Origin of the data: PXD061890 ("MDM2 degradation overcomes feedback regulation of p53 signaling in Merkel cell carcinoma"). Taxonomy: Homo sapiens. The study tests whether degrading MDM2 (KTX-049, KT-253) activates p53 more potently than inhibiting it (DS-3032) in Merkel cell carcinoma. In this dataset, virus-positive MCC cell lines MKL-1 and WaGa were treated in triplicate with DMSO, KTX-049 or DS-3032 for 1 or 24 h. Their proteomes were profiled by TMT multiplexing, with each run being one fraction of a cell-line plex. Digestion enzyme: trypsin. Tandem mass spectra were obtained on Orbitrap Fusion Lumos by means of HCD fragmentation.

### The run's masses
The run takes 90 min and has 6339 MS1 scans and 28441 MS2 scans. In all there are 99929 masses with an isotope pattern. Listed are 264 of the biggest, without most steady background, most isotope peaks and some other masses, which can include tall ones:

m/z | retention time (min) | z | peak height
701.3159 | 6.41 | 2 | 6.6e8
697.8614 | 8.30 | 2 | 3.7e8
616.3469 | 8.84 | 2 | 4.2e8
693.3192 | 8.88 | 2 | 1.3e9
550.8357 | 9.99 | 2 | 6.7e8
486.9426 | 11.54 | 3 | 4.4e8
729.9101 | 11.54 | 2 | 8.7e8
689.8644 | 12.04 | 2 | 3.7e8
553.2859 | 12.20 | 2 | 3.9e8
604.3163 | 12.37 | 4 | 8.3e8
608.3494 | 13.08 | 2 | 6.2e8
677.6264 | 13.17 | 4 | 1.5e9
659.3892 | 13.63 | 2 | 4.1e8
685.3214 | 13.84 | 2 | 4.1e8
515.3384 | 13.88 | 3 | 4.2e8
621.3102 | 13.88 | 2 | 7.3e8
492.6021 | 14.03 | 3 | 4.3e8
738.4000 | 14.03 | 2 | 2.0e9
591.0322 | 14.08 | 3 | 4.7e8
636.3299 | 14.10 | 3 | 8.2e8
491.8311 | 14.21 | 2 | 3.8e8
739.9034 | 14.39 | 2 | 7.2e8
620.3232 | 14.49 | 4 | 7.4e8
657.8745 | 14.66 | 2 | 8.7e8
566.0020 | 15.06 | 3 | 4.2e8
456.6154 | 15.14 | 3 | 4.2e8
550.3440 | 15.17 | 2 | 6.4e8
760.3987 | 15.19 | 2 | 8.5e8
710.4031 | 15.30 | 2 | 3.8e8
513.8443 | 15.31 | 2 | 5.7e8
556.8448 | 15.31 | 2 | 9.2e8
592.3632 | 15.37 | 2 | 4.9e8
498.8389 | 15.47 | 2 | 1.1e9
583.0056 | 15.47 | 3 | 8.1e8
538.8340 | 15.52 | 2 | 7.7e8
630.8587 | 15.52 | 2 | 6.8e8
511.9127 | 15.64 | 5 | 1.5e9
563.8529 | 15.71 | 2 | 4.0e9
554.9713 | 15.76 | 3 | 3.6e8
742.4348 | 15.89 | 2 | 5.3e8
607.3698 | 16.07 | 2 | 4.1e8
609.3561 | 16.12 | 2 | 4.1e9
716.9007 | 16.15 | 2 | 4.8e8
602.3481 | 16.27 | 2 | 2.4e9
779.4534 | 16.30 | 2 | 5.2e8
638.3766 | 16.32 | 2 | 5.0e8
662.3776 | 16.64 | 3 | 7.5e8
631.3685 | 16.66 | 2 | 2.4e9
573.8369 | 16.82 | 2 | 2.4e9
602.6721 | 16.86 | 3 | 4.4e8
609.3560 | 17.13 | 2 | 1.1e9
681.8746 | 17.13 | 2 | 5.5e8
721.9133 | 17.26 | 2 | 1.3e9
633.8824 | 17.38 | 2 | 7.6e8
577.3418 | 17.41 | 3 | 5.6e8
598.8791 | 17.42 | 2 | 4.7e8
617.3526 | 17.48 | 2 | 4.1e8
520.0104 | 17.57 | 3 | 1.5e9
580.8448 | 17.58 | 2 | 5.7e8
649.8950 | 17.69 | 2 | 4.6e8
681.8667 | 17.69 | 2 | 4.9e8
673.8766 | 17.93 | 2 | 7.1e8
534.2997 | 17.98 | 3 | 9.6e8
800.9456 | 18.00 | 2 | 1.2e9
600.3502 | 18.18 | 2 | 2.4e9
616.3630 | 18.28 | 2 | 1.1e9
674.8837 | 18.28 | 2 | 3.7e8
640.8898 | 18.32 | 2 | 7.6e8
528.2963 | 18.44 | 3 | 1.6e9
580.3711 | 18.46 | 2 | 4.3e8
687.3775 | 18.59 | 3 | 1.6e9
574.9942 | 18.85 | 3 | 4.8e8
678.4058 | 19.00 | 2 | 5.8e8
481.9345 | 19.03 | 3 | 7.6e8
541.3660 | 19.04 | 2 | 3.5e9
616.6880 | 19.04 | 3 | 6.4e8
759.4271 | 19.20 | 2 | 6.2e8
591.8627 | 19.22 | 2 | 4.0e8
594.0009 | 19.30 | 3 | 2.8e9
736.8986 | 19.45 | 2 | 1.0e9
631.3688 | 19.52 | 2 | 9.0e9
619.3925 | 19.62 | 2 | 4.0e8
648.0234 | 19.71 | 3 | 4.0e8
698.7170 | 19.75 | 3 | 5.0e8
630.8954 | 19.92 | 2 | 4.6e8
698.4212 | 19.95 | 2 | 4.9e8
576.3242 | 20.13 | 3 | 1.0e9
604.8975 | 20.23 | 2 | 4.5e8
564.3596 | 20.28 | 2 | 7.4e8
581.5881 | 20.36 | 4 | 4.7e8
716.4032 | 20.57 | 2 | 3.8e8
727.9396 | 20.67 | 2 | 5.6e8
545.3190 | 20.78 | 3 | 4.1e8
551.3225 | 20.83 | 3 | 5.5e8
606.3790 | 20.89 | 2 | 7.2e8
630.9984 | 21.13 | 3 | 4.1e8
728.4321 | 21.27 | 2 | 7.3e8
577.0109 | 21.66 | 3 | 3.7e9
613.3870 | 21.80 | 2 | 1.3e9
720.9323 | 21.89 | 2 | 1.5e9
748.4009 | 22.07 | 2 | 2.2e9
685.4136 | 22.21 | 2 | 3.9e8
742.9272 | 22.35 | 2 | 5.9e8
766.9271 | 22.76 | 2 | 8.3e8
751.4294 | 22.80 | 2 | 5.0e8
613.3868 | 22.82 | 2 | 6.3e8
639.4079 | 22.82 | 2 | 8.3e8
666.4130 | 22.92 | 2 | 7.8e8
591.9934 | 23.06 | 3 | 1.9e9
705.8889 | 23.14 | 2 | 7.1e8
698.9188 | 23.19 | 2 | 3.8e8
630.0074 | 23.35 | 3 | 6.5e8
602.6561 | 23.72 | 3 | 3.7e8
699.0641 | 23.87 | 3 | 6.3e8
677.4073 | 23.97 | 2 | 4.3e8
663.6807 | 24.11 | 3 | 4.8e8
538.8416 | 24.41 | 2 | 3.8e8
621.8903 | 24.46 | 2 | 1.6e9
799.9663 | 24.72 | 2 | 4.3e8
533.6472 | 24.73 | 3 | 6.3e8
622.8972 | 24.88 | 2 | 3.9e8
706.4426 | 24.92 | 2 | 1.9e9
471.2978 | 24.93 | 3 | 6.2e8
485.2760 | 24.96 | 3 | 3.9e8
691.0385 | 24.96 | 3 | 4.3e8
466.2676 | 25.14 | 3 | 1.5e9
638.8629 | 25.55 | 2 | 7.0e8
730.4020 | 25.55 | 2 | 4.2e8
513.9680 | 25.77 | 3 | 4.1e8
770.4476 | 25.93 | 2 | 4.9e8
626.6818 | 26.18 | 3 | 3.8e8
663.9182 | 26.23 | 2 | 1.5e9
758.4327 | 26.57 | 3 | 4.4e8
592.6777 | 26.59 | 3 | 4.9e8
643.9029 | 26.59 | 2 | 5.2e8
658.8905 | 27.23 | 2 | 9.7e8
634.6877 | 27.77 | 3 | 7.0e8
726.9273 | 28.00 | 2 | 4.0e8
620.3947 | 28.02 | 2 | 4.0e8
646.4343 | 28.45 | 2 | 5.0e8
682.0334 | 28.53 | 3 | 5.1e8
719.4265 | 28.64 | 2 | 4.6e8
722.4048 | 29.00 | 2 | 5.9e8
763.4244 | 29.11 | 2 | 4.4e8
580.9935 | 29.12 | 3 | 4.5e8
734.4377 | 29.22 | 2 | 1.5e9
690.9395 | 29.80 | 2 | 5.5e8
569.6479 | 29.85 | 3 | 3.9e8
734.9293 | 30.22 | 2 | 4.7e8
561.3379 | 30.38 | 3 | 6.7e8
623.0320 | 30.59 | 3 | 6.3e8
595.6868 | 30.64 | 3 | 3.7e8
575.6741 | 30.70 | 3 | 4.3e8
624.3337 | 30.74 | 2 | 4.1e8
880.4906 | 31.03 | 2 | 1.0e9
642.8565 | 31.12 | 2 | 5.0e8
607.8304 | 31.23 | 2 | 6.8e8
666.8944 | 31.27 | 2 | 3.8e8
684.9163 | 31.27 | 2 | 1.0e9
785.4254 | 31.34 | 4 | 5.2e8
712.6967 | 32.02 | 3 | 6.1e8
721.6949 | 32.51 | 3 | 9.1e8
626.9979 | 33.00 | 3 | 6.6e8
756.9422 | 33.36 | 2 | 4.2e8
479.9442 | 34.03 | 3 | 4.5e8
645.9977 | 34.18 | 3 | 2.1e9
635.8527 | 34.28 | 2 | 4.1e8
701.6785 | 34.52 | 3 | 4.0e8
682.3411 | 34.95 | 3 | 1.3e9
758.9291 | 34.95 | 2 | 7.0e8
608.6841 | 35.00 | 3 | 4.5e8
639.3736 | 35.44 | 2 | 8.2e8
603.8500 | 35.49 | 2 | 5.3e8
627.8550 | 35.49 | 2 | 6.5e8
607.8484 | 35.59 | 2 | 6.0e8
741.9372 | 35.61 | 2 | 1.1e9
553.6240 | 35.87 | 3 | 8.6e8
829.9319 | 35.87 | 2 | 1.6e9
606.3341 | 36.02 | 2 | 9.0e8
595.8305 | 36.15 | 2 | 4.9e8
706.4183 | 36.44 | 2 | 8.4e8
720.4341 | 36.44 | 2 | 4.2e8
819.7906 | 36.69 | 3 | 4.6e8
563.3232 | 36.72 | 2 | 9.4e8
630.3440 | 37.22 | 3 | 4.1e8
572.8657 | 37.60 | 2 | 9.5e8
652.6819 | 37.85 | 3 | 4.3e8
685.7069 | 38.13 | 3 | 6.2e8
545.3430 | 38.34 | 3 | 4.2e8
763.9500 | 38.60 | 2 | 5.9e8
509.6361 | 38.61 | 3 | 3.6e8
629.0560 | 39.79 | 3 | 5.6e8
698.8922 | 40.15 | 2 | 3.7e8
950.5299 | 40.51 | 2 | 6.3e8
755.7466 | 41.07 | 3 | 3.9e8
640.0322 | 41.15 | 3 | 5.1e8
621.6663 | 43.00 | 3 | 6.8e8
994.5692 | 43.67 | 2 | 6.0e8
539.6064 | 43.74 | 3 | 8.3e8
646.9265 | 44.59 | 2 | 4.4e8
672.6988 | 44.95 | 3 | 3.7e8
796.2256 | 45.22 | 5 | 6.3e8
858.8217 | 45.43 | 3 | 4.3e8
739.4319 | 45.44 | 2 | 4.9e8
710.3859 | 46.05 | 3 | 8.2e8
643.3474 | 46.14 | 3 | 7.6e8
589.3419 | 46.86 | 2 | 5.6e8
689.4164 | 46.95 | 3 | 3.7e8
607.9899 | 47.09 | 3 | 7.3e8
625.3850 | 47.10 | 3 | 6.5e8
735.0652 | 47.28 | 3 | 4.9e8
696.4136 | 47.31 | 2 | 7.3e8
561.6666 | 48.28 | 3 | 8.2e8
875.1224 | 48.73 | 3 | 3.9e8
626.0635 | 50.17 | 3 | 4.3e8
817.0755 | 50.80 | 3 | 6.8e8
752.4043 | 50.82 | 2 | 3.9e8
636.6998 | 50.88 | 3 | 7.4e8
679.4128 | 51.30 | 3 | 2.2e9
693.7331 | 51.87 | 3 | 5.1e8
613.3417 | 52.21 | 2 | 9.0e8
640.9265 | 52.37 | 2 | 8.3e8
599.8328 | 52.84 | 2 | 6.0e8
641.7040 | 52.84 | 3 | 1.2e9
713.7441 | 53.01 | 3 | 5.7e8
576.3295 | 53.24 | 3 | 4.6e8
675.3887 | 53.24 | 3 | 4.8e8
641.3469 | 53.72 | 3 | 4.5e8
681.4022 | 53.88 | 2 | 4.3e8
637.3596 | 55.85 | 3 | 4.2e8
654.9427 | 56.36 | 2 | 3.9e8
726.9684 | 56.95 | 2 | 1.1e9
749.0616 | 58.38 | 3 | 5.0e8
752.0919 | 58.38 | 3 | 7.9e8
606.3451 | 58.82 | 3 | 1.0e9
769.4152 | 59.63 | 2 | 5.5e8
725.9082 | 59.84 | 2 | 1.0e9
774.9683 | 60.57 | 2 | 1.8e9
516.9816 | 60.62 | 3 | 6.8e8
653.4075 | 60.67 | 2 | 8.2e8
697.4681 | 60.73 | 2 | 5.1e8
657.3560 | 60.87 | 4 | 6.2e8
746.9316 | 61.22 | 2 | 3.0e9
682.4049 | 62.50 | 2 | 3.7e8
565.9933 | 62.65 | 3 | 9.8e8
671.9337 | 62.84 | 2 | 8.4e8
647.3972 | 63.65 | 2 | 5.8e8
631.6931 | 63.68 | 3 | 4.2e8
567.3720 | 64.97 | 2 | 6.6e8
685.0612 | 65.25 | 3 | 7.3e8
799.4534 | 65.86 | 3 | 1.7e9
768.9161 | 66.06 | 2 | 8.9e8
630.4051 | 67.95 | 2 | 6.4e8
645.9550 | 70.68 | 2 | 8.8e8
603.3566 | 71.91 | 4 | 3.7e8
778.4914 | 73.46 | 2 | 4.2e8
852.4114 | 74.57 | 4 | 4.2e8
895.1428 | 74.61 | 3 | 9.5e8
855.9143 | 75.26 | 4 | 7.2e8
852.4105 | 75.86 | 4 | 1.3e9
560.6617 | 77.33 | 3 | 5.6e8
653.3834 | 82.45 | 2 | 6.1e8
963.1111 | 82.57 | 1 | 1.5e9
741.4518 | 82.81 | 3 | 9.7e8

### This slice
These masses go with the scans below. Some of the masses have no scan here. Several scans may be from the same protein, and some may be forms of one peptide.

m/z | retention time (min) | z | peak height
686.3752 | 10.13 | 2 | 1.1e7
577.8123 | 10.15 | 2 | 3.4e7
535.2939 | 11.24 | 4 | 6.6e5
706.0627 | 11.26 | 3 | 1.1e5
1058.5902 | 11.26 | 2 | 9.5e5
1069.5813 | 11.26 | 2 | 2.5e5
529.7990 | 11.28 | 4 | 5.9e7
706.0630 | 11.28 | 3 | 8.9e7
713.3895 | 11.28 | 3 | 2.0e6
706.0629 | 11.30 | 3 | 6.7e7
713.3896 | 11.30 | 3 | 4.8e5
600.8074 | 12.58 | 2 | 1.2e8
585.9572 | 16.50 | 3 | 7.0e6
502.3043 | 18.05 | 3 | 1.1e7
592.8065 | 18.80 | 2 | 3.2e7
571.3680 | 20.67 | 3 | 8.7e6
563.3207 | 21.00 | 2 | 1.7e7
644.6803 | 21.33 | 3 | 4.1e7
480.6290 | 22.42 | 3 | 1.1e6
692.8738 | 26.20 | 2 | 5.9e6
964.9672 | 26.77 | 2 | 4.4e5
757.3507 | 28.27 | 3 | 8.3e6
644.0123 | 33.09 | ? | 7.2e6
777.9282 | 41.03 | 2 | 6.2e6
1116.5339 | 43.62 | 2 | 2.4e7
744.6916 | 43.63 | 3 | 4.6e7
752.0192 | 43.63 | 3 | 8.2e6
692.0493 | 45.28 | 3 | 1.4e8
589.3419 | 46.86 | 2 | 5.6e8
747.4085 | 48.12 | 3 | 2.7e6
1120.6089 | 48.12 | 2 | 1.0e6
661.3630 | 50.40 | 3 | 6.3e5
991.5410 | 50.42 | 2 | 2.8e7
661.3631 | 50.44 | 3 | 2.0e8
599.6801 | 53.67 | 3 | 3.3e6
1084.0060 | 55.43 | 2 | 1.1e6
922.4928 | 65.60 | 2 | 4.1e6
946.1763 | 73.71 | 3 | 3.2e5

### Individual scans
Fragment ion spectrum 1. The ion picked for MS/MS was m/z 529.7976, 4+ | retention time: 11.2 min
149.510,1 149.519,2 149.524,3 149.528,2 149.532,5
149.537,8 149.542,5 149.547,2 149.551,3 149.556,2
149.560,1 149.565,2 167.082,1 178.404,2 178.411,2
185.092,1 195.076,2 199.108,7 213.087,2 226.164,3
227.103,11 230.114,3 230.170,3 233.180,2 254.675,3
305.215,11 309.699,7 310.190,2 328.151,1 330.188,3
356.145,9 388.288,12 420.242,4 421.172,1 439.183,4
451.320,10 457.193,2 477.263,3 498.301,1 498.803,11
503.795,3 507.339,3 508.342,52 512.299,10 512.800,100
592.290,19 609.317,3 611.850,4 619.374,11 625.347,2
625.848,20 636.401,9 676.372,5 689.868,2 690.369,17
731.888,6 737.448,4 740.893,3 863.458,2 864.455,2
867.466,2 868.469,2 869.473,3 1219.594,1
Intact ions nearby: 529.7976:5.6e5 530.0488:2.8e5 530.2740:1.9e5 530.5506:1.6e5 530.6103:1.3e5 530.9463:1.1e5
Candidates:
1. [TMTpro]-DGDK[TMTpro]PEETQGK[TMTpro]: confident
Protein: Neutral alpha-glucosidase AB (GANAB, Q14697)
Ions assigned:
199.108: internal PE-CO
226.164: y(1)++
227.103: internal PE
230.114: internal TQ
254.675: y(2)++
305.215: tag ion
310.190: y(3)-NH3++
356.145: internal PEE
420.242: b(1)
451.320: y(1)
457.193: internal PEET
477.263: b(2)
503.795: b(4)-H2O++
508.342: y(2)
512.800: b(4)++
592.290: b(3)
619.374: y(3)-NH3
625.848: b(6)++
636.401: y(3)
690.369: b(7)++
731.888: b(8)-H2O++
737.448: y(4)
740.893: b(8)++

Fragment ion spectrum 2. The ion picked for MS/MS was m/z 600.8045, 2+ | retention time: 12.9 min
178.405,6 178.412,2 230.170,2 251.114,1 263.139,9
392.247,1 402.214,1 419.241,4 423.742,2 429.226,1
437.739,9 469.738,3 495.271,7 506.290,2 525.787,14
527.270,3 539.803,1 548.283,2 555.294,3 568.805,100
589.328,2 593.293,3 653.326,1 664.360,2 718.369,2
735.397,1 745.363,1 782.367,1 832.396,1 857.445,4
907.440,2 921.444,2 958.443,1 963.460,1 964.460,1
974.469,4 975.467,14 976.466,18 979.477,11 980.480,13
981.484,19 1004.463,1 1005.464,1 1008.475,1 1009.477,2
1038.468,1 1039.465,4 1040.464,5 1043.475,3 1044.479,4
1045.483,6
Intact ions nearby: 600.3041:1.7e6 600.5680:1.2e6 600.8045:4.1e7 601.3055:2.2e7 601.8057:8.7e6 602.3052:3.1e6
Candidates:
1. [TMTpro]-SGGM[Oxidation]ERPF: likely
Protein: Neutral alpha-glucosidase AB (GANAB, Q14697), if the peptide is right
Ions assigned:
263.139: y(2)
392.247: b(1)
402.214: y(3)-NH3
419.241: y(3)
469.738: b(6)++
506.290: b(3)
548.283: y(4)
568.805: precursor-CH4SO++
589.328: b(4)-CH4SO
653.326: b(4)
718.369: b(5)-CH4SO
745.363: y(7)-CH4SO
782.367: b(5)
921.444: b(6)-NH3

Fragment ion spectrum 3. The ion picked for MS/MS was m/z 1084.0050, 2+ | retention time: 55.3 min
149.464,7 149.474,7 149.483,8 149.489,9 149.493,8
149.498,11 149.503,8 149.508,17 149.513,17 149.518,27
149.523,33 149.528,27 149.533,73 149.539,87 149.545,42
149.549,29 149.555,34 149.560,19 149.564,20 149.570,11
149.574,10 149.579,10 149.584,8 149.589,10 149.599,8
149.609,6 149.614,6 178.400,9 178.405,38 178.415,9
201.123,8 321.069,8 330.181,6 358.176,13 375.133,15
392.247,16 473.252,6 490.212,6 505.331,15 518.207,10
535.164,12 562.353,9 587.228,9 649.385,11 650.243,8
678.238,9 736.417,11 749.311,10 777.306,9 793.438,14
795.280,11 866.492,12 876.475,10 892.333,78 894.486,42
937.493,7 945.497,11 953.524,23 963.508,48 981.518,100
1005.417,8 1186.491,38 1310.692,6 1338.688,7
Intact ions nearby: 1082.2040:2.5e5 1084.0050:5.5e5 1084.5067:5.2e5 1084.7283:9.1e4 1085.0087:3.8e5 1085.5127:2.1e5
Candidates:
1. [TMTpro]-SIGSSGTSPPYC[Carbamidomethyl]C[Carbamidomethyl]VDLY: confident
Protein: BCAS3 microtubule associated cell migration factor (BCAS3, Q9H6U6)
Ions assigned:
358.176: internal PPY
375.133: internal C[Carbamidomethyl]VD
392.247: b(1)
505.331: b(2)
518.207: internal PPYC[Carbamidomethyl]
535.164: internal C[Carbamidomethyl]C[Carbamidomethyl]VD
562.353: b(3)
649.385: b(4)
678.238: internal PPYC[Carbamidomethyl]C[Carbamidomethyl]
736.417: b(5)
777.306: internal PPYC[Carbamidomethyl]C[Carbamidomethyl]V
793.438: b(6)
795.280: internal PYC[Carbamidomethyl]C[Carbamidomethyl]VD
866.492: a(7)
876.475: b(7)-H2O
894.486: b(7)
953.524: a(8)
963.508: b(8)-H2O
981.518: b(8)
1186.491: y(9)
1310.692: a(11)
1338.688: b(11)

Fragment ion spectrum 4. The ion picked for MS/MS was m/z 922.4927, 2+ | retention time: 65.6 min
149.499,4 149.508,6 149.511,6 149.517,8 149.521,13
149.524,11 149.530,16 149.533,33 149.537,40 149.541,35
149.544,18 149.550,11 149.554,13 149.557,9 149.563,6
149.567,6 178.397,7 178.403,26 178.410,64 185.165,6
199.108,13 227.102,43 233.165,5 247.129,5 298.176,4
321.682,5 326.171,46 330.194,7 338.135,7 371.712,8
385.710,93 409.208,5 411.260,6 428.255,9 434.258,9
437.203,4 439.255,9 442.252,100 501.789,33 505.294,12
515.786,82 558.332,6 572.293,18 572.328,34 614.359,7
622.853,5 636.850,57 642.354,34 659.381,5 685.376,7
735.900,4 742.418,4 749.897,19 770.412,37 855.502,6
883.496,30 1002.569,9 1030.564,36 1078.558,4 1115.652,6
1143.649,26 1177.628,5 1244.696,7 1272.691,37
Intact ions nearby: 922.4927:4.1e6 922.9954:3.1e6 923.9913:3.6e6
Candidates:
1. [TMTpro]-EAHQLFLEPEVLD: confident
Protein: Flap endonuclease 1 (FEN1, P39748)
Ions assigned:
247.129: y(2)
326.171: internal PEV
434.258: b(1)
439.255: internal PEVL
505.294: b(2)
515.786: b(6)++
572.293: y(5)
572.328: b(7)++
614.359: a(3)
636.850: b(8)++
642.354: b(3)
685.376: b(9)++
742.418: a(4)
749.897: b(10)++
770.412: b(4)
855.502: a(5)
883.496: b(5)
1002.569: a(6)
1030.564: b(6)
1115.652: a(7)
1143.649: b(7)
1244.696: a(8)
1272.691: b(8)

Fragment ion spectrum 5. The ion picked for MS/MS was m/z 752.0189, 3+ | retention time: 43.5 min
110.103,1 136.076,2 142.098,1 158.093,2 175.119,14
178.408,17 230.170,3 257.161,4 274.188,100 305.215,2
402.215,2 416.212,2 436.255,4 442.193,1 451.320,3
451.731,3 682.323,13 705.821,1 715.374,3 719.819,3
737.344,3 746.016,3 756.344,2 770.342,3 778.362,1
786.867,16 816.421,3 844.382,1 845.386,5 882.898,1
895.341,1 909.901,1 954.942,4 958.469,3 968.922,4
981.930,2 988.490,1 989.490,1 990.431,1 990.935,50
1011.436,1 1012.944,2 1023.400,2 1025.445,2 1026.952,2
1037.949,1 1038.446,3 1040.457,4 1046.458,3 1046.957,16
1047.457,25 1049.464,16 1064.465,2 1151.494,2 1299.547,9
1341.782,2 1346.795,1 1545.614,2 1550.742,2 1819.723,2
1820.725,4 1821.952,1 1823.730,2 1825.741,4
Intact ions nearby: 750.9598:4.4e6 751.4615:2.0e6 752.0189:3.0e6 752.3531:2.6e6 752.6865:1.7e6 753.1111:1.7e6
Candidates:
1. [TMTpro]-MMDYLQGSGETPQTDVR with a sodium ion in place of a proton (+21.982 Da); the site is not settled: probable
Protein: Neutral alpha-glucosidase AB (GANAB, Q14697)
Ions assigned:
136.076: Y immonium
158.093: y(1)-NH3
175.119: y(1)
257.161: y(2)-NH3
274.188: y(2)
305.215: tag ion
436.255: b(1)
442.193: internal PQTD
682.323: b(3)
715.374: y(6)
746.016: precursor-H2O+++
786.867: y(14)++
816.421: y(7)
844.382: y(15)++
845.386: b(4)
909.901: y(16)++
958.469: b(5)
1151.494: y(11)-NH3

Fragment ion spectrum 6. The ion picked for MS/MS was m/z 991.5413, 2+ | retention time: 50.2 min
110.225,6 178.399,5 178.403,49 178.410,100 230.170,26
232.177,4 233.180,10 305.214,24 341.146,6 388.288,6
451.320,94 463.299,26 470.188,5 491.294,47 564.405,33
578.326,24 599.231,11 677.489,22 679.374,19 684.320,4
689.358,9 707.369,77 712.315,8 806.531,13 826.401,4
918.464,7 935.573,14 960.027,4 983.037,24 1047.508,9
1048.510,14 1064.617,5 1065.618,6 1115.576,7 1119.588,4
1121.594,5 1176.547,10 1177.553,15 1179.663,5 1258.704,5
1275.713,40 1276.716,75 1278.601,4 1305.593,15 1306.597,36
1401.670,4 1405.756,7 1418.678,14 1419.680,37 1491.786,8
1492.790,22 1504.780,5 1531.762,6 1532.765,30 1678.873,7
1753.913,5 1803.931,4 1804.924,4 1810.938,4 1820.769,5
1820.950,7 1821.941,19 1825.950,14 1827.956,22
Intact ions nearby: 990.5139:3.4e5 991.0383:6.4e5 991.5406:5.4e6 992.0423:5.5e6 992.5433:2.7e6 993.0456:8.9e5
Candidates:
1. [TMTpro]-WSEPNEEELIK[TMTpro]: confident
Protein: Flap endonuclease 1 (FEN1, P39748)
Ions assigned:
305.214: tag ion
341.146: internal EPN
451.320: y(1)
463.299: a(1)
470.188: internal EPNE
491.294: b(1)
564.405: y(2)
578.326: b(2)
599.231: internal PNEEE
677.489: y(3)
679.374: a(3)
689.358: b(3)-H2O
707.369: b(3)
712.315: internal PNEEEL
806.531: y(4)
918.464: b(5)
935.573: y(5)
1047.508: b(6)
1064.617: y(6)
1065.618: y(6) isotope
1176.547: b(7)
1275.713: y(8)
1305.593: b(8)
1418.678: b(9)
1491.786: y(10)
1531.762: b(10)

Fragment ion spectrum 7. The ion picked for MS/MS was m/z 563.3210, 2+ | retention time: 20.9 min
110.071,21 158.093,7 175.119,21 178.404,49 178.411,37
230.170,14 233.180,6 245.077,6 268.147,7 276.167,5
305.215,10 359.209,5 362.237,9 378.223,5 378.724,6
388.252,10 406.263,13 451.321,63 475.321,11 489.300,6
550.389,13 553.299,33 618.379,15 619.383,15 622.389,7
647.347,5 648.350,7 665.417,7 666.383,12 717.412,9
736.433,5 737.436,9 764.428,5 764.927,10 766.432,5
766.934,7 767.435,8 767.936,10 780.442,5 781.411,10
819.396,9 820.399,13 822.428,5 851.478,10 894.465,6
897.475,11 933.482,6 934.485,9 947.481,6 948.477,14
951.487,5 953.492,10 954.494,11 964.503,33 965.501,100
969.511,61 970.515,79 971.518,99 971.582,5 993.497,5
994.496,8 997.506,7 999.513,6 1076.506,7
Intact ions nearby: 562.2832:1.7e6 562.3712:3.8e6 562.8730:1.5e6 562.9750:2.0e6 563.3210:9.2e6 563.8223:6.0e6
Candidates:
1. [TMTpro]-GLFGGNTR: probable
Protein: Beta-soluble NSF attachment protein (NAPB, Q9H115)
Ions assigned:
158.093: y(1)-NH3
175.119: y(1)
276.167: y(2)
305.215: tag ion
362.237: b(1)
475.321: b(2)
622.389: b(3)
736.433: b(5)

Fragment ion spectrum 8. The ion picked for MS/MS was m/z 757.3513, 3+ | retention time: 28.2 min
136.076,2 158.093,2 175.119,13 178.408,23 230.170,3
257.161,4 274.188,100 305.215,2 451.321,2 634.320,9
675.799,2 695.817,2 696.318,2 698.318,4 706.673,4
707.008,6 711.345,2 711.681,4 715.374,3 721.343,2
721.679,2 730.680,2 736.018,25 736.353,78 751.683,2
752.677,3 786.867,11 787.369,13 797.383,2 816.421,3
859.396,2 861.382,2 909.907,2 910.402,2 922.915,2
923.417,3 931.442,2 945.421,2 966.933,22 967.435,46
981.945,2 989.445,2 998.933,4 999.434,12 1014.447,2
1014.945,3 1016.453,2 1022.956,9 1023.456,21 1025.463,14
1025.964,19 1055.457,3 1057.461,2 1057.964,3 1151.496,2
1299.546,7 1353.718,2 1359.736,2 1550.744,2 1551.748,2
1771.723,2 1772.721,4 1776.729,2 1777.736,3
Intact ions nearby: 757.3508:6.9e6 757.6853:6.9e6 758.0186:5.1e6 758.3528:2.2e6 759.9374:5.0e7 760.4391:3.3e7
Compared with scan 5, the neutral mass is about 16.00 Da heavier. Shared peaks include that scan's y(1), y(2), y(6), y(7), y(14)++ and y(16)++. Moved by the same mass: scan 5's b(3) to 698.318, b(4) to 861.382.
Candidates:
1. [TMTpro]-M[Oxidation]MDYLQGSGETPQTDVR with a sodium ion in place of a proton (+21.982 Da) (unlocalised): likely
2. [TMTpro]-MM[Oxidation]DYLQGSGETPQTDVR with a sodium ion in place of a proton (+21.982 Da); the site is not settled: unlikely
Protein: Neutral alpha-glucosidase AB (GANAB, Q14697)
Ions assigned (best match):
136.076: Y immonium
158.093: y(1)-NH3
175.119: y(1)
257.161: y(2)-NH3
274.188: y(2)
305.215: tag ion
634.320: b(3)-CH4SO
698.318: b(3)
715.374: y(6)
736.018: precursor-CH4SO+++
751.683: precursor-NH3+++
786.867: y(14)++
787.369: y(14)++ isotope
797.383: b(4)-CH4SO
816.421: y(7)
861.382: b(4)
909.907: y(16)++
910.402: y(16)++ isotope
1151.496: y(11)-NH3

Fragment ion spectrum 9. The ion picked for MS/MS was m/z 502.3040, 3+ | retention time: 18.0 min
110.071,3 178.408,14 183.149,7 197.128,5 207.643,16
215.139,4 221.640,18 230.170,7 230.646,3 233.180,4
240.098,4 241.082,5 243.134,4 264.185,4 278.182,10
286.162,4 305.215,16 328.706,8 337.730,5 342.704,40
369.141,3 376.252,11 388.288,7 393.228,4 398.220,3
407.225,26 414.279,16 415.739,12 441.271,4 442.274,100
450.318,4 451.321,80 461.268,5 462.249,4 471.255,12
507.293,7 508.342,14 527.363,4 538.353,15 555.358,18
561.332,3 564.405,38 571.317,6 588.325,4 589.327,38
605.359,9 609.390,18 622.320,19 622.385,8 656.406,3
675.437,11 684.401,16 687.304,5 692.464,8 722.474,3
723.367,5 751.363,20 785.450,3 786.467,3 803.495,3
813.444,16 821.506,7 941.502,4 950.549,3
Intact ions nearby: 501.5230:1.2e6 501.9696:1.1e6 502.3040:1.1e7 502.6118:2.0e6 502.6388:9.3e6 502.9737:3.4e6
Candidates:
1. [TMTpro]-HLEEQLK[TMTpro]: confident
Protein: Structural maintenance of chromosomes protein 5 (SMC5, Q8IY18)
Ions assigned:
110.071: H immonium
215.139: internal LE-CO
221.640: b(1)++
243.134: internal LE
278.182: b(2)++
305.215: tag ion
342.704: b(3)++
398.220: b(4)-H2O++
407.225: b(4)++
414.279: a(1)
442.274: b(1)
451.321: y(1)
462.249: b(5)-H2O++
471.255: b(5)++
527.363: a(2)
555.358: b(2)
564.405: y(2)
656.406: a(3)
675.437: y(3)-NH3
684.401: b(3)
692.464: y(3)
785.450: a(4)
803.495: y(4)-H2O
813.444: b(4)
821.506: y(4)
941.502: b(5)
950.549: y(5)

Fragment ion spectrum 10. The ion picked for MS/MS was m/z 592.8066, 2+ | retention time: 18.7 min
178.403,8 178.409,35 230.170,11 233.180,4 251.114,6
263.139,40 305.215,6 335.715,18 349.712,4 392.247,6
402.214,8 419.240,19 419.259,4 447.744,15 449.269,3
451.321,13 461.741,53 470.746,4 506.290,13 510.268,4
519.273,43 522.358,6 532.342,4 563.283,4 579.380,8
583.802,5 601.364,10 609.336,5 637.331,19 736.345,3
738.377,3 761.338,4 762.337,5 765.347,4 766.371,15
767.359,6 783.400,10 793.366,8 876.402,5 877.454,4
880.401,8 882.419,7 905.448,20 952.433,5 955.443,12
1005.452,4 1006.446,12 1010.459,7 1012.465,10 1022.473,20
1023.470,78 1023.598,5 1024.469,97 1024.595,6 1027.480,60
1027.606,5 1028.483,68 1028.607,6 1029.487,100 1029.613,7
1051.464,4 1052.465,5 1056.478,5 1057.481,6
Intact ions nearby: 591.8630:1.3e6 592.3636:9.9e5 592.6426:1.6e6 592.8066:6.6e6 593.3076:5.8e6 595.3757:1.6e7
Candidates:
1. [TMTpro]-SGGMERPF: confident
Protein: Neutral alpha-glucosidase AB (GANAB, Q14697)
Ions assigned:
263.139: y(2)
305.215: tag ion
392.247: b(1)
402.214: y(3)-NH3
419.240: y(3)
449.269: b(2)
461.741: b(6)++
506.290: b(3)
510.268: b(7)++
583.802: precursor-H2O++
609.336: a(4)
637.331: b(4)
736.345: y(6)
738.377: a(5)
766.371: b(5)
793.366: y(7)
905.448: b(6)-NH3

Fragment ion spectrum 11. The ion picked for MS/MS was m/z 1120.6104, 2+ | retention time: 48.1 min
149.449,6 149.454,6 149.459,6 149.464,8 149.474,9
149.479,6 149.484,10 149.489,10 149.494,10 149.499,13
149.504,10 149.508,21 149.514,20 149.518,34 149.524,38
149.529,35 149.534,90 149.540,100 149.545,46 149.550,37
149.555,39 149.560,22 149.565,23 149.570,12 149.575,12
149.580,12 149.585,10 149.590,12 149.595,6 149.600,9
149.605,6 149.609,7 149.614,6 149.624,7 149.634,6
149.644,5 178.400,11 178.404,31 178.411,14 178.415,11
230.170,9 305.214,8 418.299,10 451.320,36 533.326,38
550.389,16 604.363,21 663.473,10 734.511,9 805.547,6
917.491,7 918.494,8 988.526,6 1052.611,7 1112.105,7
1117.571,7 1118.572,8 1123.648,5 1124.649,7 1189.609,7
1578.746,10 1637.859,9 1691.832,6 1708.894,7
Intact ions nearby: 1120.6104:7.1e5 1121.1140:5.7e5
Candidates:
1. [TMTpro]-LDAPSEAEASC[Carbamidomethyl]AALVK[TMTpro]: confident
Protein: Flap endonuclease 1 (FEN1, P39748)
Ions assigned:
305.214: tag ion
418.299: b(1)
451.320: y(1)
533.326: b(2)
550.389: y(2)
604.363: b(3)
663.473: y(3)
734.511: y(4)
805.547: y(5)
917.491: b(6)
918.494: b(6) isotope
988.526: b(7)
1052.611: y(7)
1112.105: precursor-NH3++
1117.571: b(8)
1118.572: b(8) isotope
1123.648: y(8)
1124.649: y(8) isotope

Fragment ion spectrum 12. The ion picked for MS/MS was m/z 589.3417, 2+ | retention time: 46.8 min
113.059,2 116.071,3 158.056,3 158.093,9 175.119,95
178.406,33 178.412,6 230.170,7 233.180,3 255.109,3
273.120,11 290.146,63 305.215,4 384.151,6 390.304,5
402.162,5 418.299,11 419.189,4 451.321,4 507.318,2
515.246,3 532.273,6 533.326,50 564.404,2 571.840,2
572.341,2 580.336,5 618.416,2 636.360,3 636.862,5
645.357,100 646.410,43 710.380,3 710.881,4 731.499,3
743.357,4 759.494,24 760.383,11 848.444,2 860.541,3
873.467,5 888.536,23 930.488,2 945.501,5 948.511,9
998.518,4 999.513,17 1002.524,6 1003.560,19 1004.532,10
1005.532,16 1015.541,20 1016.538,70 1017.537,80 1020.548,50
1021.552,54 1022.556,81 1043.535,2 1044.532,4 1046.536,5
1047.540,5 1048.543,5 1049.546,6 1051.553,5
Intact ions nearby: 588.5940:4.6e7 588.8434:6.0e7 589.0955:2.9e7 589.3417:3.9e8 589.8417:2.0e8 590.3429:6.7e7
Candidates:
1. [TMTpro]-LDLLEDR: confident
Protein: Neutral alpha-glucosidase AB (GANAB, Q14697)
Ions assigned:
158.093: y(1)-NH3
175.119: y(1)
273.120: y(2)-NH3
290.146: y(2)
305.215: tag ion
390.304: a(1)
402.162: y(3)-NH3
418.299: b(1)
419.189: y(3)
515.246: y(4)-NH3
532.273: y(4)
533.326: b(2)
580.336: precursor-H2O++
618.416: a(3)
645.357: y(5)
646.410: b(3)
731.499: a(4)
743.357: y(6)-NH3
759.494: b(4)
760.383: y(6)
860.541: a(5)
888.536: b(5)
1003.560: b(6)

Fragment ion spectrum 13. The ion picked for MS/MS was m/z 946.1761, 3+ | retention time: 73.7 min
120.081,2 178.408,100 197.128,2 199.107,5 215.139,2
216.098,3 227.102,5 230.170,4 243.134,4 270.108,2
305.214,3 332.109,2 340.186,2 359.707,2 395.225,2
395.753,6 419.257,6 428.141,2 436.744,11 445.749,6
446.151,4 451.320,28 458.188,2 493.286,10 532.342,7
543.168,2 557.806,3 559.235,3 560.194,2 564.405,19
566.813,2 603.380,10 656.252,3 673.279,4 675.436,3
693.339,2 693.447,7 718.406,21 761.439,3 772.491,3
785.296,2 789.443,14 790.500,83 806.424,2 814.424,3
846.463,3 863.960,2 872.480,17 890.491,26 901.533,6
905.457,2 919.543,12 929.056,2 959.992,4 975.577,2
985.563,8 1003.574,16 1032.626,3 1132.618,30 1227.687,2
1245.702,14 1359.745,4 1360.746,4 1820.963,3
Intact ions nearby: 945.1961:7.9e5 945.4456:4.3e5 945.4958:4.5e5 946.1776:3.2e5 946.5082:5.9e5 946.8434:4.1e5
Candidates:
1. [TMTpro]-NLADATIEINTDDNLEPELK[TMTpro]: confident
Protein: von Willebrand factor A domain-containing protein 8 (VWA8, A3KMH1)
Ions assigned:
197.128: internal TI-H2O
199.107: internal EP-CO
215.139: internal TI
216.098: internal NT
227.102: internal EP
243.134: internal IE
305.214: tag ion
332.109: internal TDD
340.186: internal LEP
395.753: y(4)++
419.257: b(1)
446.151: internal NTDD
451.320: y(1)
458.188: internal DDNL
532.342: b(2)
564.405: y(2)
603.380: b(3)
675.436: y(3)-H2O
693.447: y(3)
718.406: b(4)
772.491: y(4)-H2O
789.443: b(5)
790.500: y(4)
872.480: b(6)-H2O
890.491: b(6)
901.533: y(5)-H2O
919.543: y(5)
975.577: a(7)
985.563: b(7)-H2O
1003.574: b(7)
1032.626: y(6)
1132.618: b(8)
1227.687: b(9)-H2O
1245.702: b(9)
1359.745: b(10)
1360.746: b(10) isotope

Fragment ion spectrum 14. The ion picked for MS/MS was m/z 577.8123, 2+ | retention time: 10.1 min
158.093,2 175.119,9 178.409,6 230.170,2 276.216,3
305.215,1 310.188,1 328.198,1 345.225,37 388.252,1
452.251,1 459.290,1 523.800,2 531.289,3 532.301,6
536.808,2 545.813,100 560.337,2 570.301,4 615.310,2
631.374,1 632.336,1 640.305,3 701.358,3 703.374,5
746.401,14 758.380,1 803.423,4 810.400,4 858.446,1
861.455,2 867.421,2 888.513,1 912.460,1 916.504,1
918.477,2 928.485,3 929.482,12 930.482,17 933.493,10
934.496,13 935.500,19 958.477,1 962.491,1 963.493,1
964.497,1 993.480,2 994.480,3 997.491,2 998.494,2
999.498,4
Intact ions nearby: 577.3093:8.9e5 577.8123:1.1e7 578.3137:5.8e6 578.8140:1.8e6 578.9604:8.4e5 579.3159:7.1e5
Candidates:
1. [TMTpro]-M[Oxidation]ATADGLR: confident
Protein: Neutral alpha-glucosidase AB (GANAB, Q14697)
Ions assigned:
158.093: y(1)-NH3
175.119: y(1)
305.215: tag ion
328.198: y(3)-NH3
345.225: y(3)
452.251: b(1)
459.290: b(2)-CH4SO
531.289: y(5)
545.813: precursor-CH4SO++
560.337: b(3)-CH4SO
615.310: y(6)-NH3
631.374: b(4)-CH4SO
632.336: y(6)
703.374: y(7)
746.401: b(5)-CH4SO
803.423: b(6)-CH4SO
810.400: b(5)
867.421: b(6)
916.504: b(7)-CH4SO
962.491: b(7)-H2O
963.493: b(7)-H2O isotope
964.497: b(7)-H2O 2nd isotope

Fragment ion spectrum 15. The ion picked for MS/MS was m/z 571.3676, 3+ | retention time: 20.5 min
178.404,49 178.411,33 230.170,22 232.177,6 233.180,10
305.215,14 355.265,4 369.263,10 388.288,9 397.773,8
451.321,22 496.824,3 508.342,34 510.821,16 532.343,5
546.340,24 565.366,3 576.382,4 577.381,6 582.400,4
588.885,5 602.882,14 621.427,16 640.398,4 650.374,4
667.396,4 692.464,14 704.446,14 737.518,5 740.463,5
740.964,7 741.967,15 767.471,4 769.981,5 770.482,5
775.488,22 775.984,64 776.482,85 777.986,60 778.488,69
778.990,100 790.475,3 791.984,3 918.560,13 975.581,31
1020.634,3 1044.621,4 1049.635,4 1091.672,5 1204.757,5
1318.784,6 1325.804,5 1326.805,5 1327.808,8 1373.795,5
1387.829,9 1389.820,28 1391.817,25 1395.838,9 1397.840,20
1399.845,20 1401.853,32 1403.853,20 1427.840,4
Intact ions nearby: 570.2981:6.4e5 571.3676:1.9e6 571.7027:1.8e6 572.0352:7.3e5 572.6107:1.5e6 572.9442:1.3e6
Candidates:
1. [TMTpro]-K[TMTpro]GPEALGK[TMTpro]: confident
Protein: Phosphatidylinositol 4-phosphate 3-kinase C2 domain-containing subunit alpha (PIK3C2A, O00443)
Ions assigned:
305.215: tag ion
369.263: b(1)++
397.773: b(2)++
451.321: y(1)
508.342: y(2)
510.821: b(4)++
546.340: b(5)++
565.366: precursor-H2O+++
602.882: b(6)++
621.427: y(3)
692.464: y(4)
737.518: b(1)
918.560: y(6)
975.581: y(7)
1020.634: b(4)
1091.672: b(5)
1204.757: b(6)

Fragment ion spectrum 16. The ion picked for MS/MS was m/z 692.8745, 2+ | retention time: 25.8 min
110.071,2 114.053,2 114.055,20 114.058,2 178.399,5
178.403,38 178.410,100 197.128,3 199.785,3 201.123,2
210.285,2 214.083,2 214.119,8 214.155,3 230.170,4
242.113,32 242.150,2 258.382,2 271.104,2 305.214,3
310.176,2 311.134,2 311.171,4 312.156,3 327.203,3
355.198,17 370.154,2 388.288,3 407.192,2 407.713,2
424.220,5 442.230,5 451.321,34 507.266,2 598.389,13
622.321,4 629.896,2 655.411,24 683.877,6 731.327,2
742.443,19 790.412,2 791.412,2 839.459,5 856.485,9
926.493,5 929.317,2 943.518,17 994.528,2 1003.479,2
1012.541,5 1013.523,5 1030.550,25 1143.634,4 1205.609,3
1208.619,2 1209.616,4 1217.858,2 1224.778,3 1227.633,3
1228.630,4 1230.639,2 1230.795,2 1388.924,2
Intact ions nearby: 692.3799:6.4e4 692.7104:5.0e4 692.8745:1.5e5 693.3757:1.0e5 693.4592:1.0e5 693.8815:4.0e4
Candidates:
1. [Acetyl]-AQISSNSGFK[TMTpro]: confident
Protein: Phosphatidylinositol 4-phosphate 3-kinase C2 domain-containing subunit alpha (PIK3C2A, O00443)
Ions assigned:
114.055: b(1)
201.123: internal IS
214.119: a(2)
214.155: internal QI-CO
242.113: b(2)
242.150: internal QI
305.214: tag ion
327.203: a(3)
355.198: b(3)
424.220: b(4)-H2O
442.230: b(4)
451.321: y(1)
507.266: y(7)-NH3++
598.389: y(2)
655.411: y(3)
742.443: y(4)
839.459: y(5)-NH3
856.485: y(5)
926.493: y(6)-NH3
943.518: y(6)
1012.541: y(7)-H2O
1013.523: y(7)-NH3
1030.550: y(7)
1143.634: y(8)

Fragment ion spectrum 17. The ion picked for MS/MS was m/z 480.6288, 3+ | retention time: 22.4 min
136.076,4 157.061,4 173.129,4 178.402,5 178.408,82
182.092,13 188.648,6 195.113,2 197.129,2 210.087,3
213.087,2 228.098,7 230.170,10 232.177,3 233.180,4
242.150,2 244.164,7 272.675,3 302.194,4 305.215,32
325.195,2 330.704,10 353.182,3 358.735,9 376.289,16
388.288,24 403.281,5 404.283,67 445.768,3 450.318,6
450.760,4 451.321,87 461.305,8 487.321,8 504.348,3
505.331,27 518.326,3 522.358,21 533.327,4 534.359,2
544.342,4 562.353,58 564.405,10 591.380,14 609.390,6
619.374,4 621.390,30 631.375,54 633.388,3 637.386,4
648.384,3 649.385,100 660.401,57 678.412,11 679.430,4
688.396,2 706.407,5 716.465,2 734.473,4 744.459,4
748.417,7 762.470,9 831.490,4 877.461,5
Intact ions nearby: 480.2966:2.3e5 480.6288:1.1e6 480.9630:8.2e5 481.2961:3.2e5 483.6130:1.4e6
Candidates: no reliable match

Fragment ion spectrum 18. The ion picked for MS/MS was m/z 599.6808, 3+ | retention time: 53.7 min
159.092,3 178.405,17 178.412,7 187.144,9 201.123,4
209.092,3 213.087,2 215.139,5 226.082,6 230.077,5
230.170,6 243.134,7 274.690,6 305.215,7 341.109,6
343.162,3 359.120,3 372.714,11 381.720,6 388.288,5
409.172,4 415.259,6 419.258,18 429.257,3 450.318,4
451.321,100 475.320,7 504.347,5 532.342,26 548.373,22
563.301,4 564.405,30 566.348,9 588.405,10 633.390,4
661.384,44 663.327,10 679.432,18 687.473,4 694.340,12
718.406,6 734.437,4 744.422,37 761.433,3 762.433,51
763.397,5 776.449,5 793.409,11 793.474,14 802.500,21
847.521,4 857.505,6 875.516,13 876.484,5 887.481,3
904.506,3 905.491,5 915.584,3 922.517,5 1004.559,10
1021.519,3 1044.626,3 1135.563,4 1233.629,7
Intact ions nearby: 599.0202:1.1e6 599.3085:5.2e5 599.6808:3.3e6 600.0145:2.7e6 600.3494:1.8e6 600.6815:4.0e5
Candidates:
1. [TMTpro]-NLETLENDIK[TMTpro]: confident
Protein: Phosphatidylinositol 4-phosphate 3-kinase C2 domain-containing subunit alpha (PIK3C2A, O00443)
Ions assigned:
187.144: internal TL-CO
215.139: internal TL
230.077: internal ND
243.134: internal LE
305.215: tag ion
341.109: internal END-H2O
343.162: internal NDI
359.120: internal END
419.258: b(1)
451.321: y(1)
504.347: a(2)
532.342: b(2)
564.405: y(2)
633.390: a(3)
661.384: b(3)
679.432: y(3)
734.437: a(4)
744.422: b(4)-H2O
762.433: b(4)
776.449: y(4)-NH3
793.474: y(4)
847.521: a(5)
857.505: b(5)-H2O
875.516: b(5)
904.506: y(5)-H2O
905.491: y(5)-NH3
922.517: y(5)
1004.559: b(6)
1233.629: b(8)

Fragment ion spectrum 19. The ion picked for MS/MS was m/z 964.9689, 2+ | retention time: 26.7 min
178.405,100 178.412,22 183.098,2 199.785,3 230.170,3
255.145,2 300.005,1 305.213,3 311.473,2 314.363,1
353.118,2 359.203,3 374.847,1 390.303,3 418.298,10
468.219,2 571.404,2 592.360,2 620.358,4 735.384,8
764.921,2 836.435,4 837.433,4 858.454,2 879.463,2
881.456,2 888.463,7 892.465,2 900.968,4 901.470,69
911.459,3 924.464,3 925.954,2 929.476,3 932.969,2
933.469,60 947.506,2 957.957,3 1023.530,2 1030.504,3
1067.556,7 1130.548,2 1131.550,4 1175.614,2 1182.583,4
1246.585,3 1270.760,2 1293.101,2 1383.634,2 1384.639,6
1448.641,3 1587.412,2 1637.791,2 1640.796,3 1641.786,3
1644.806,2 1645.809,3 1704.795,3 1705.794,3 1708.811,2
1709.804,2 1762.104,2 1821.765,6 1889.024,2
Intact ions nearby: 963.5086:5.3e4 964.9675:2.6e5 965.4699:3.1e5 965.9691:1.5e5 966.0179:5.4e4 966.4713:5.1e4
Candidates:
1. [TMTpro]-ISDDTPLEM[Oxidation]M[Oxidation]TSPR: confident
Protein: BCAS3 microtubule associated cell migration factor (BCAS3, Q9H6U6)
Ions assigned:
255.145: y(2)-NH3
305.213: tag ion
359.203: y(3)
390.303: a(1)
418.298: b(1)
592.360: a(3)
620.358: b(3)
735.384: b(4)
836.435: b(5)
837.433: b(5) isotope
932.969: precursor-CH4SO++
1130.548: y(10)-CH4SO
1175.614: b(8)

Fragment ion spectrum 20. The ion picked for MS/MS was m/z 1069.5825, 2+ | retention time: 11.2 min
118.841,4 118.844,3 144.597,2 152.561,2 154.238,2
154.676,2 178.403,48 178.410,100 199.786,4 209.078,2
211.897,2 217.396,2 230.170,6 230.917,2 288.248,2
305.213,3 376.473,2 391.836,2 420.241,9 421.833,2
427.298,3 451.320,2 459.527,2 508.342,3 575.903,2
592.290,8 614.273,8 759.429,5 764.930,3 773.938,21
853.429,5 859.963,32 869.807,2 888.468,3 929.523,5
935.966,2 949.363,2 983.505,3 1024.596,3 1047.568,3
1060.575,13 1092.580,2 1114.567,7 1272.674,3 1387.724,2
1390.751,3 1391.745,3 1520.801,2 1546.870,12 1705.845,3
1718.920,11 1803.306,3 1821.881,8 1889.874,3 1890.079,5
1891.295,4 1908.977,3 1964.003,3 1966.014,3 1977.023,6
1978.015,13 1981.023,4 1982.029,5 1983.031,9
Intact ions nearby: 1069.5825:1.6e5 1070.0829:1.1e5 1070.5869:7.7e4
Against scan 1, this peptide measures about 21.99 Da heavier. Recurring here: scan 1's b(1), b(3), y(1) and y(2).
Candidates:
1. [TMTpro]-DGDK[TMTpro]PEETQGK[TMTpro] plus a sodium ion in place of a proton (+21.982 Da), site not determined: probable
Protein: Neutral alpha-glucosidase AB (GANAB, Q14697)
Ions assigned:
305.213: tag ion
420.241: b(1)
451.320: y(1)
508.342: y(2)
592.290: b(3)
764.930: y(8)-H2O++
773.938: y(8)++
859.963: y(10)++
888.468: y(5)
1024.596: b(4)
1060.575: precursor-H2O++
1114.567: y(7)
1546.870: y(8)
1718.920: y(10)

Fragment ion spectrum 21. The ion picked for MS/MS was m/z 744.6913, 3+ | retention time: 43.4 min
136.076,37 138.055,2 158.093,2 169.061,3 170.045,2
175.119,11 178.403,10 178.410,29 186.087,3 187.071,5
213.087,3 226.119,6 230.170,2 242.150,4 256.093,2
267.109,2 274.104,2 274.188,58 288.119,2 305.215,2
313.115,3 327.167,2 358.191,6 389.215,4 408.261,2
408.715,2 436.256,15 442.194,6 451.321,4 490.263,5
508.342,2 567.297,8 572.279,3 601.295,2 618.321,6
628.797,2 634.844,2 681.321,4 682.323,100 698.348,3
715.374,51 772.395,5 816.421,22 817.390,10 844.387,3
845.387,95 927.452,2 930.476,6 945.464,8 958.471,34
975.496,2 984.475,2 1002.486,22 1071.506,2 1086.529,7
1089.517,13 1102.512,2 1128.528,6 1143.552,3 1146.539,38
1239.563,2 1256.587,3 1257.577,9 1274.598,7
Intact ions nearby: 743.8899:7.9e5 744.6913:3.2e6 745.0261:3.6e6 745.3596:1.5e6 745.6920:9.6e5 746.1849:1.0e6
Against scan 5, this peptide measures about 21.98 Da lighter. The peaks in common include that scan's b(1), b(3), b(4), b(5), y(1), y(2), y(6) and y(7).
Candidates:
1. [TMTpro]-MMDYLQGSGETPQTDVR: confident
Protein: Neutral alpha-glucosidase AB (GANAB, Q14697)
Ions assigned:
136.076: Y immonium
158.093: y(1)-NH3
169.061: internal GE-H2O
175.119: y(1)
186.087: internal QG
187.071: internal GE
226.119: internal PQ
242.150: internal LQ
256.093: internal SGE-H2O
274.104: internal SGE
274.188: y(2)
288.119: internal GET
305.215: tag ion
327.167: internal TPQ
358.191: y(6)++
389.215: y(3)
408.261: a(1)
408.715: y(7)++
436.256: b(1)
442.194: internal PQTD
490.263: y(4)
567.297: b(2)
601.295: y(5)-NH3
618.321: y(5)
628.797: y(12)-H2O++
682.323: b(3)
698.348: y(6)-NH3
715.374: y(6)
816.421: y(7)
817.390: a(4)
845.387: b(4)
927.452: y(8)-H2O
930.476: a(5)
945.464: y(8)
958.471: b(5)
984.475: y(9)-H2O
1002.486: y(9)
1071.506: y(10)-H2O
1086.529: b(6)
1089.517: y(10)
1128.528: y(11)-H2O
1143.552: b(7)
1146.539: y(11)
1256.587: y(12)-H2O
1257.577: y(12)-NH3
1274.598: y(12)

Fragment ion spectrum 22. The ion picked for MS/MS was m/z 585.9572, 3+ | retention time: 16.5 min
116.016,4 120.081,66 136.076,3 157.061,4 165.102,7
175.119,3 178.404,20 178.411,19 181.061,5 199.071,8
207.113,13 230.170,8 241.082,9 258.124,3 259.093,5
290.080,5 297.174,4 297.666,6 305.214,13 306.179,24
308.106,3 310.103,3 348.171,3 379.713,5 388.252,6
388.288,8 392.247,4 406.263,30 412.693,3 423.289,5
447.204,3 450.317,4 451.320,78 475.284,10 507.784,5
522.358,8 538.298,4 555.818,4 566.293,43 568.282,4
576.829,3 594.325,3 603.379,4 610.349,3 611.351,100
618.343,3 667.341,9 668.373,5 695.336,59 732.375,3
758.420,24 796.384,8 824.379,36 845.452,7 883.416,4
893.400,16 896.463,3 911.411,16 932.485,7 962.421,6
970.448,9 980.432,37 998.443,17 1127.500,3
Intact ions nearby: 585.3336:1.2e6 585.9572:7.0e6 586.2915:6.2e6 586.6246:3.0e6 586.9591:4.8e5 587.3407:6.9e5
Candidates:
1. [TMTpro]-TC[Carbamidomethyl]EESSFC[Carbamidomethyl]K[TMTpro]: confident
Protein: Neutral alpha-glucosidase AB (GANAB, Q14697)
Ions assigned:
120.081: F immonium
241.082: internal EE-H2O
259.093: internal EE
290.080: internal C[Carbamidomethyl]E
297.666: y(2)-NH3++
305.214: tag ion
306.179: y(2)++
308.106: internal FC[Carbamidomethyl]
379.713: y(3)++
406.263: b(1)
451.320: y(1)
538.298: a(2)
566.293: b(2)
594.325: y(2)-NH3
611.351: y(2)
667.341: a(3)
695.336: b(3)
758.420: y(3)
796.384: a(4)
824.379: b(4)
845.452: y(4)
883.416: a(5)
893.400: b(5)-H2O
911.411: b(5)
932.485: y(5)
970.448: a(6)
980.432: b(6)-H2O
998.443: b(6)
1127.500: b(7)-H2O

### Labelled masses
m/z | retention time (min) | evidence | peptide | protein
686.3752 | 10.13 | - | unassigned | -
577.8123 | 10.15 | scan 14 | [TMTpro]-M[Oxidation]ATADGLR | GANAB
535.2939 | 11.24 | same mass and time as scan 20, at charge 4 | [TMTpro]-DGDK[TMTpro]PEETQGK[TMTpro] and a sodium ion in place of a proton (+21.982 Da), position not fixed by the fragments | GANAB
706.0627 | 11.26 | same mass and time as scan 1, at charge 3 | [TMTpro]-DGDK[TMTpro]PEETQGK[TMTpro] | GANAB
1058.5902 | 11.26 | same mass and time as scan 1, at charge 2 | [TMTpro]-DGDK[TMTpro]PEETQGK[TMTpro] | GANAB
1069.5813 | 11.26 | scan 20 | [TMTpro]-DGDK[TMTpro]PEETQGK[TMTpro] with a sodium ion in place of a proton (+21.982 Da) (unlocalised) | GANAB
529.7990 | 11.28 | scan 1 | [TMTpro]-DGDK[TMTpro]PEETQGK[TMTpro] | GANAB
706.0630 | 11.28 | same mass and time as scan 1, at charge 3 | [TMTpro]-DGDK[TMTpro]PEETQGK[TMTpro] | GANAB
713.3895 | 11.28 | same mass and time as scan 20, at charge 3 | [TMTpro]-DGDK[TMTpro]PEETQGK[TMTpro] and a sodium ion in place of a proton (+21.982 Da), position not fixed by the fragments | GANAB
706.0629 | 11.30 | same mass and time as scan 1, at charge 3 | [TMTpro]-DGDK[TMTpro]PEETQGK[TMTpro] | GANAB
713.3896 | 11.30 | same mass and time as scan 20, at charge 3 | [TMTpro]-DGDK[TMTpro]PEETQGK[TMTpro] with a sodium ion in place of a proton (+21.982 Da); the site is not settled | GANAB
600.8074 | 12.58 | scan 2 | [TMTpro]-SGGM[Oxidation]ERPF (uncertain) | GANAB, if the peptide is right
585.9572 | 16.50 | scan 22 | [TMTpro]-TC[Carbamidomethyl]EESSFC[Carbamidomethyl]K[TMTpro] | GANAB
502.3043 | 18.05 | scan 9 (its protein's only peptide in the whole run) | [TMTpro]-HLEEQLK[TMTpro] | SMC5 (rests on one peptide)
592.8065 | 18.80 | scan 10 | [TMTpro]-SGGMERPF | GANAB
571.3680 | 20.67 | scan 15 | [TMTpro]-K[TMTpro]GPEALGK[TMTpro] | PIK3C2A
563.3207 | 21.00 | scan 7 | [TMTpro]-GLFGGNTR | NAPB
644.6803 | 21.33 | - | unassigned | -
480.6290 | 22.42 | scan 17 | unassigned | -
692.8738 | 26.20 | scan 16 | [Acetyl]-AQISSNSGFK[TMTpro] | PIK3C2A
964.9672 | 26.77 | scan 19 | [TMTpro]-ISDDTPLEM[Oxidation]M[Oxidation]TSPR | BCAS3
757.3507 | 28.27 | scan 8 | [TMTpro]-M[Oxidation]MDYLQGSGETPQTDVR plus a sodium ion in place of a proton (+21.982 Da), site not determined (site uncertain) | GANAB
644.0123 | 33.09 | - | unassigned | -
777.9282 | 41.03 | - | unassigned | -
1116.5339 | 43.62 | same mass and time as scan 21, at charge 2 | [TMTpro]-MMDYLQGSGETPQTDVR | GANAB
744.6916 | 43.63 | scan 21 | [TMTpro]-MMDYLQGSGETPQTDVR | GANAB
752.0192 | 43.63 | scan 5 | [TMTpro]-MMDYLQGSGETPQTDVR with a sodium ion in place of a proton (+21.982 Da); the site is not settled | GANAB
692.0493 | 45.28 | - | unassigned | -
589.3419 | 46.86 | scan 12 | [TMTpro]-LDLLEDR | GANAB
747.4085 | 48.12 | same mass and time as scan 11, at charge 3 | [TMTpro]-LDAPSEAEASC[Carbamidomethyl]AALVK[TMTpro] | FEN1
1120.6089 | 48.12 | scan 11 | [TMTpro]-LDAPSEAEASC[Carbamidomethyl]AALVK[TMTpro] | FEN1
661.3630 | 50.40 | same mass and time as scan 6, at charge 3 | [TMTpro]-WSEPNEEELIK[TMTpro] | FEN1
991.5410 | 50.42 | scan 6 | [TMTpro]-WSEPNEEELIK[TMTpro] | FEN1
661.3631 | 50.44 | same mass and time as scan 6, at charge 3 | [TMTpro]-WSEPNEEELIK[TMTpro] | FEN1
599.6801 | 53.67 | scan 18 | [TMTpro]-NLETLENDIK[TMTpro] | PIK3C2A
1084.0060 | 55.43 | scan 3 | [TMTpro]-SIGSSGTSPPYC[Carbamidomethyl]C[Carbamidomethyl]VDLY | BCAS3
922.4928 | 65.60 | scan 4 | [TMTpro]-EAHQLFLEPEVLD | FEN1
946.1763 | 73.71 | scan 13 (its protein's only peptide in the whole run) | [TMTpro]-NLADATIEINTDDNLEPELK[TMTpro] | VWA8 (rests on one peptide)

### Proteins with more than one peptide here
- Scans 1, 5, 8, 10, 12, 14, 20, 21 and 22: 6 peptides of Neutral alpha-glucosidase AB (GANAB, Q14697). These scans cover residues 40-48, 158-164, 207-217, 338-354, 581-588 and 591-598 of its 944 residues. Scan 2 may belong here too.
- Scans 3 and 19: 2 peptides of BCAS3 microtubule associated cell migration factor (BCAS3, Q9H6U6). These scans cover residues 154-170 and 638-651 of its 928 residues.
- Scans 4, 6 and 11: 3 peptides of Flap endonuclease 1 (FEN1, P39748). These scans cover residues 153-168, 278-290 and 298-308 of its 380 residues.
- Scans 15, 16 and 18: 3 peptides of Phosphatidylinositol 4-phosphate 3-kinase C2 domain-containing subunit alpha (PIK3C2A, O00443). These scans cover residues 2-11, 783-790 and 863-872 of its 1686 residues.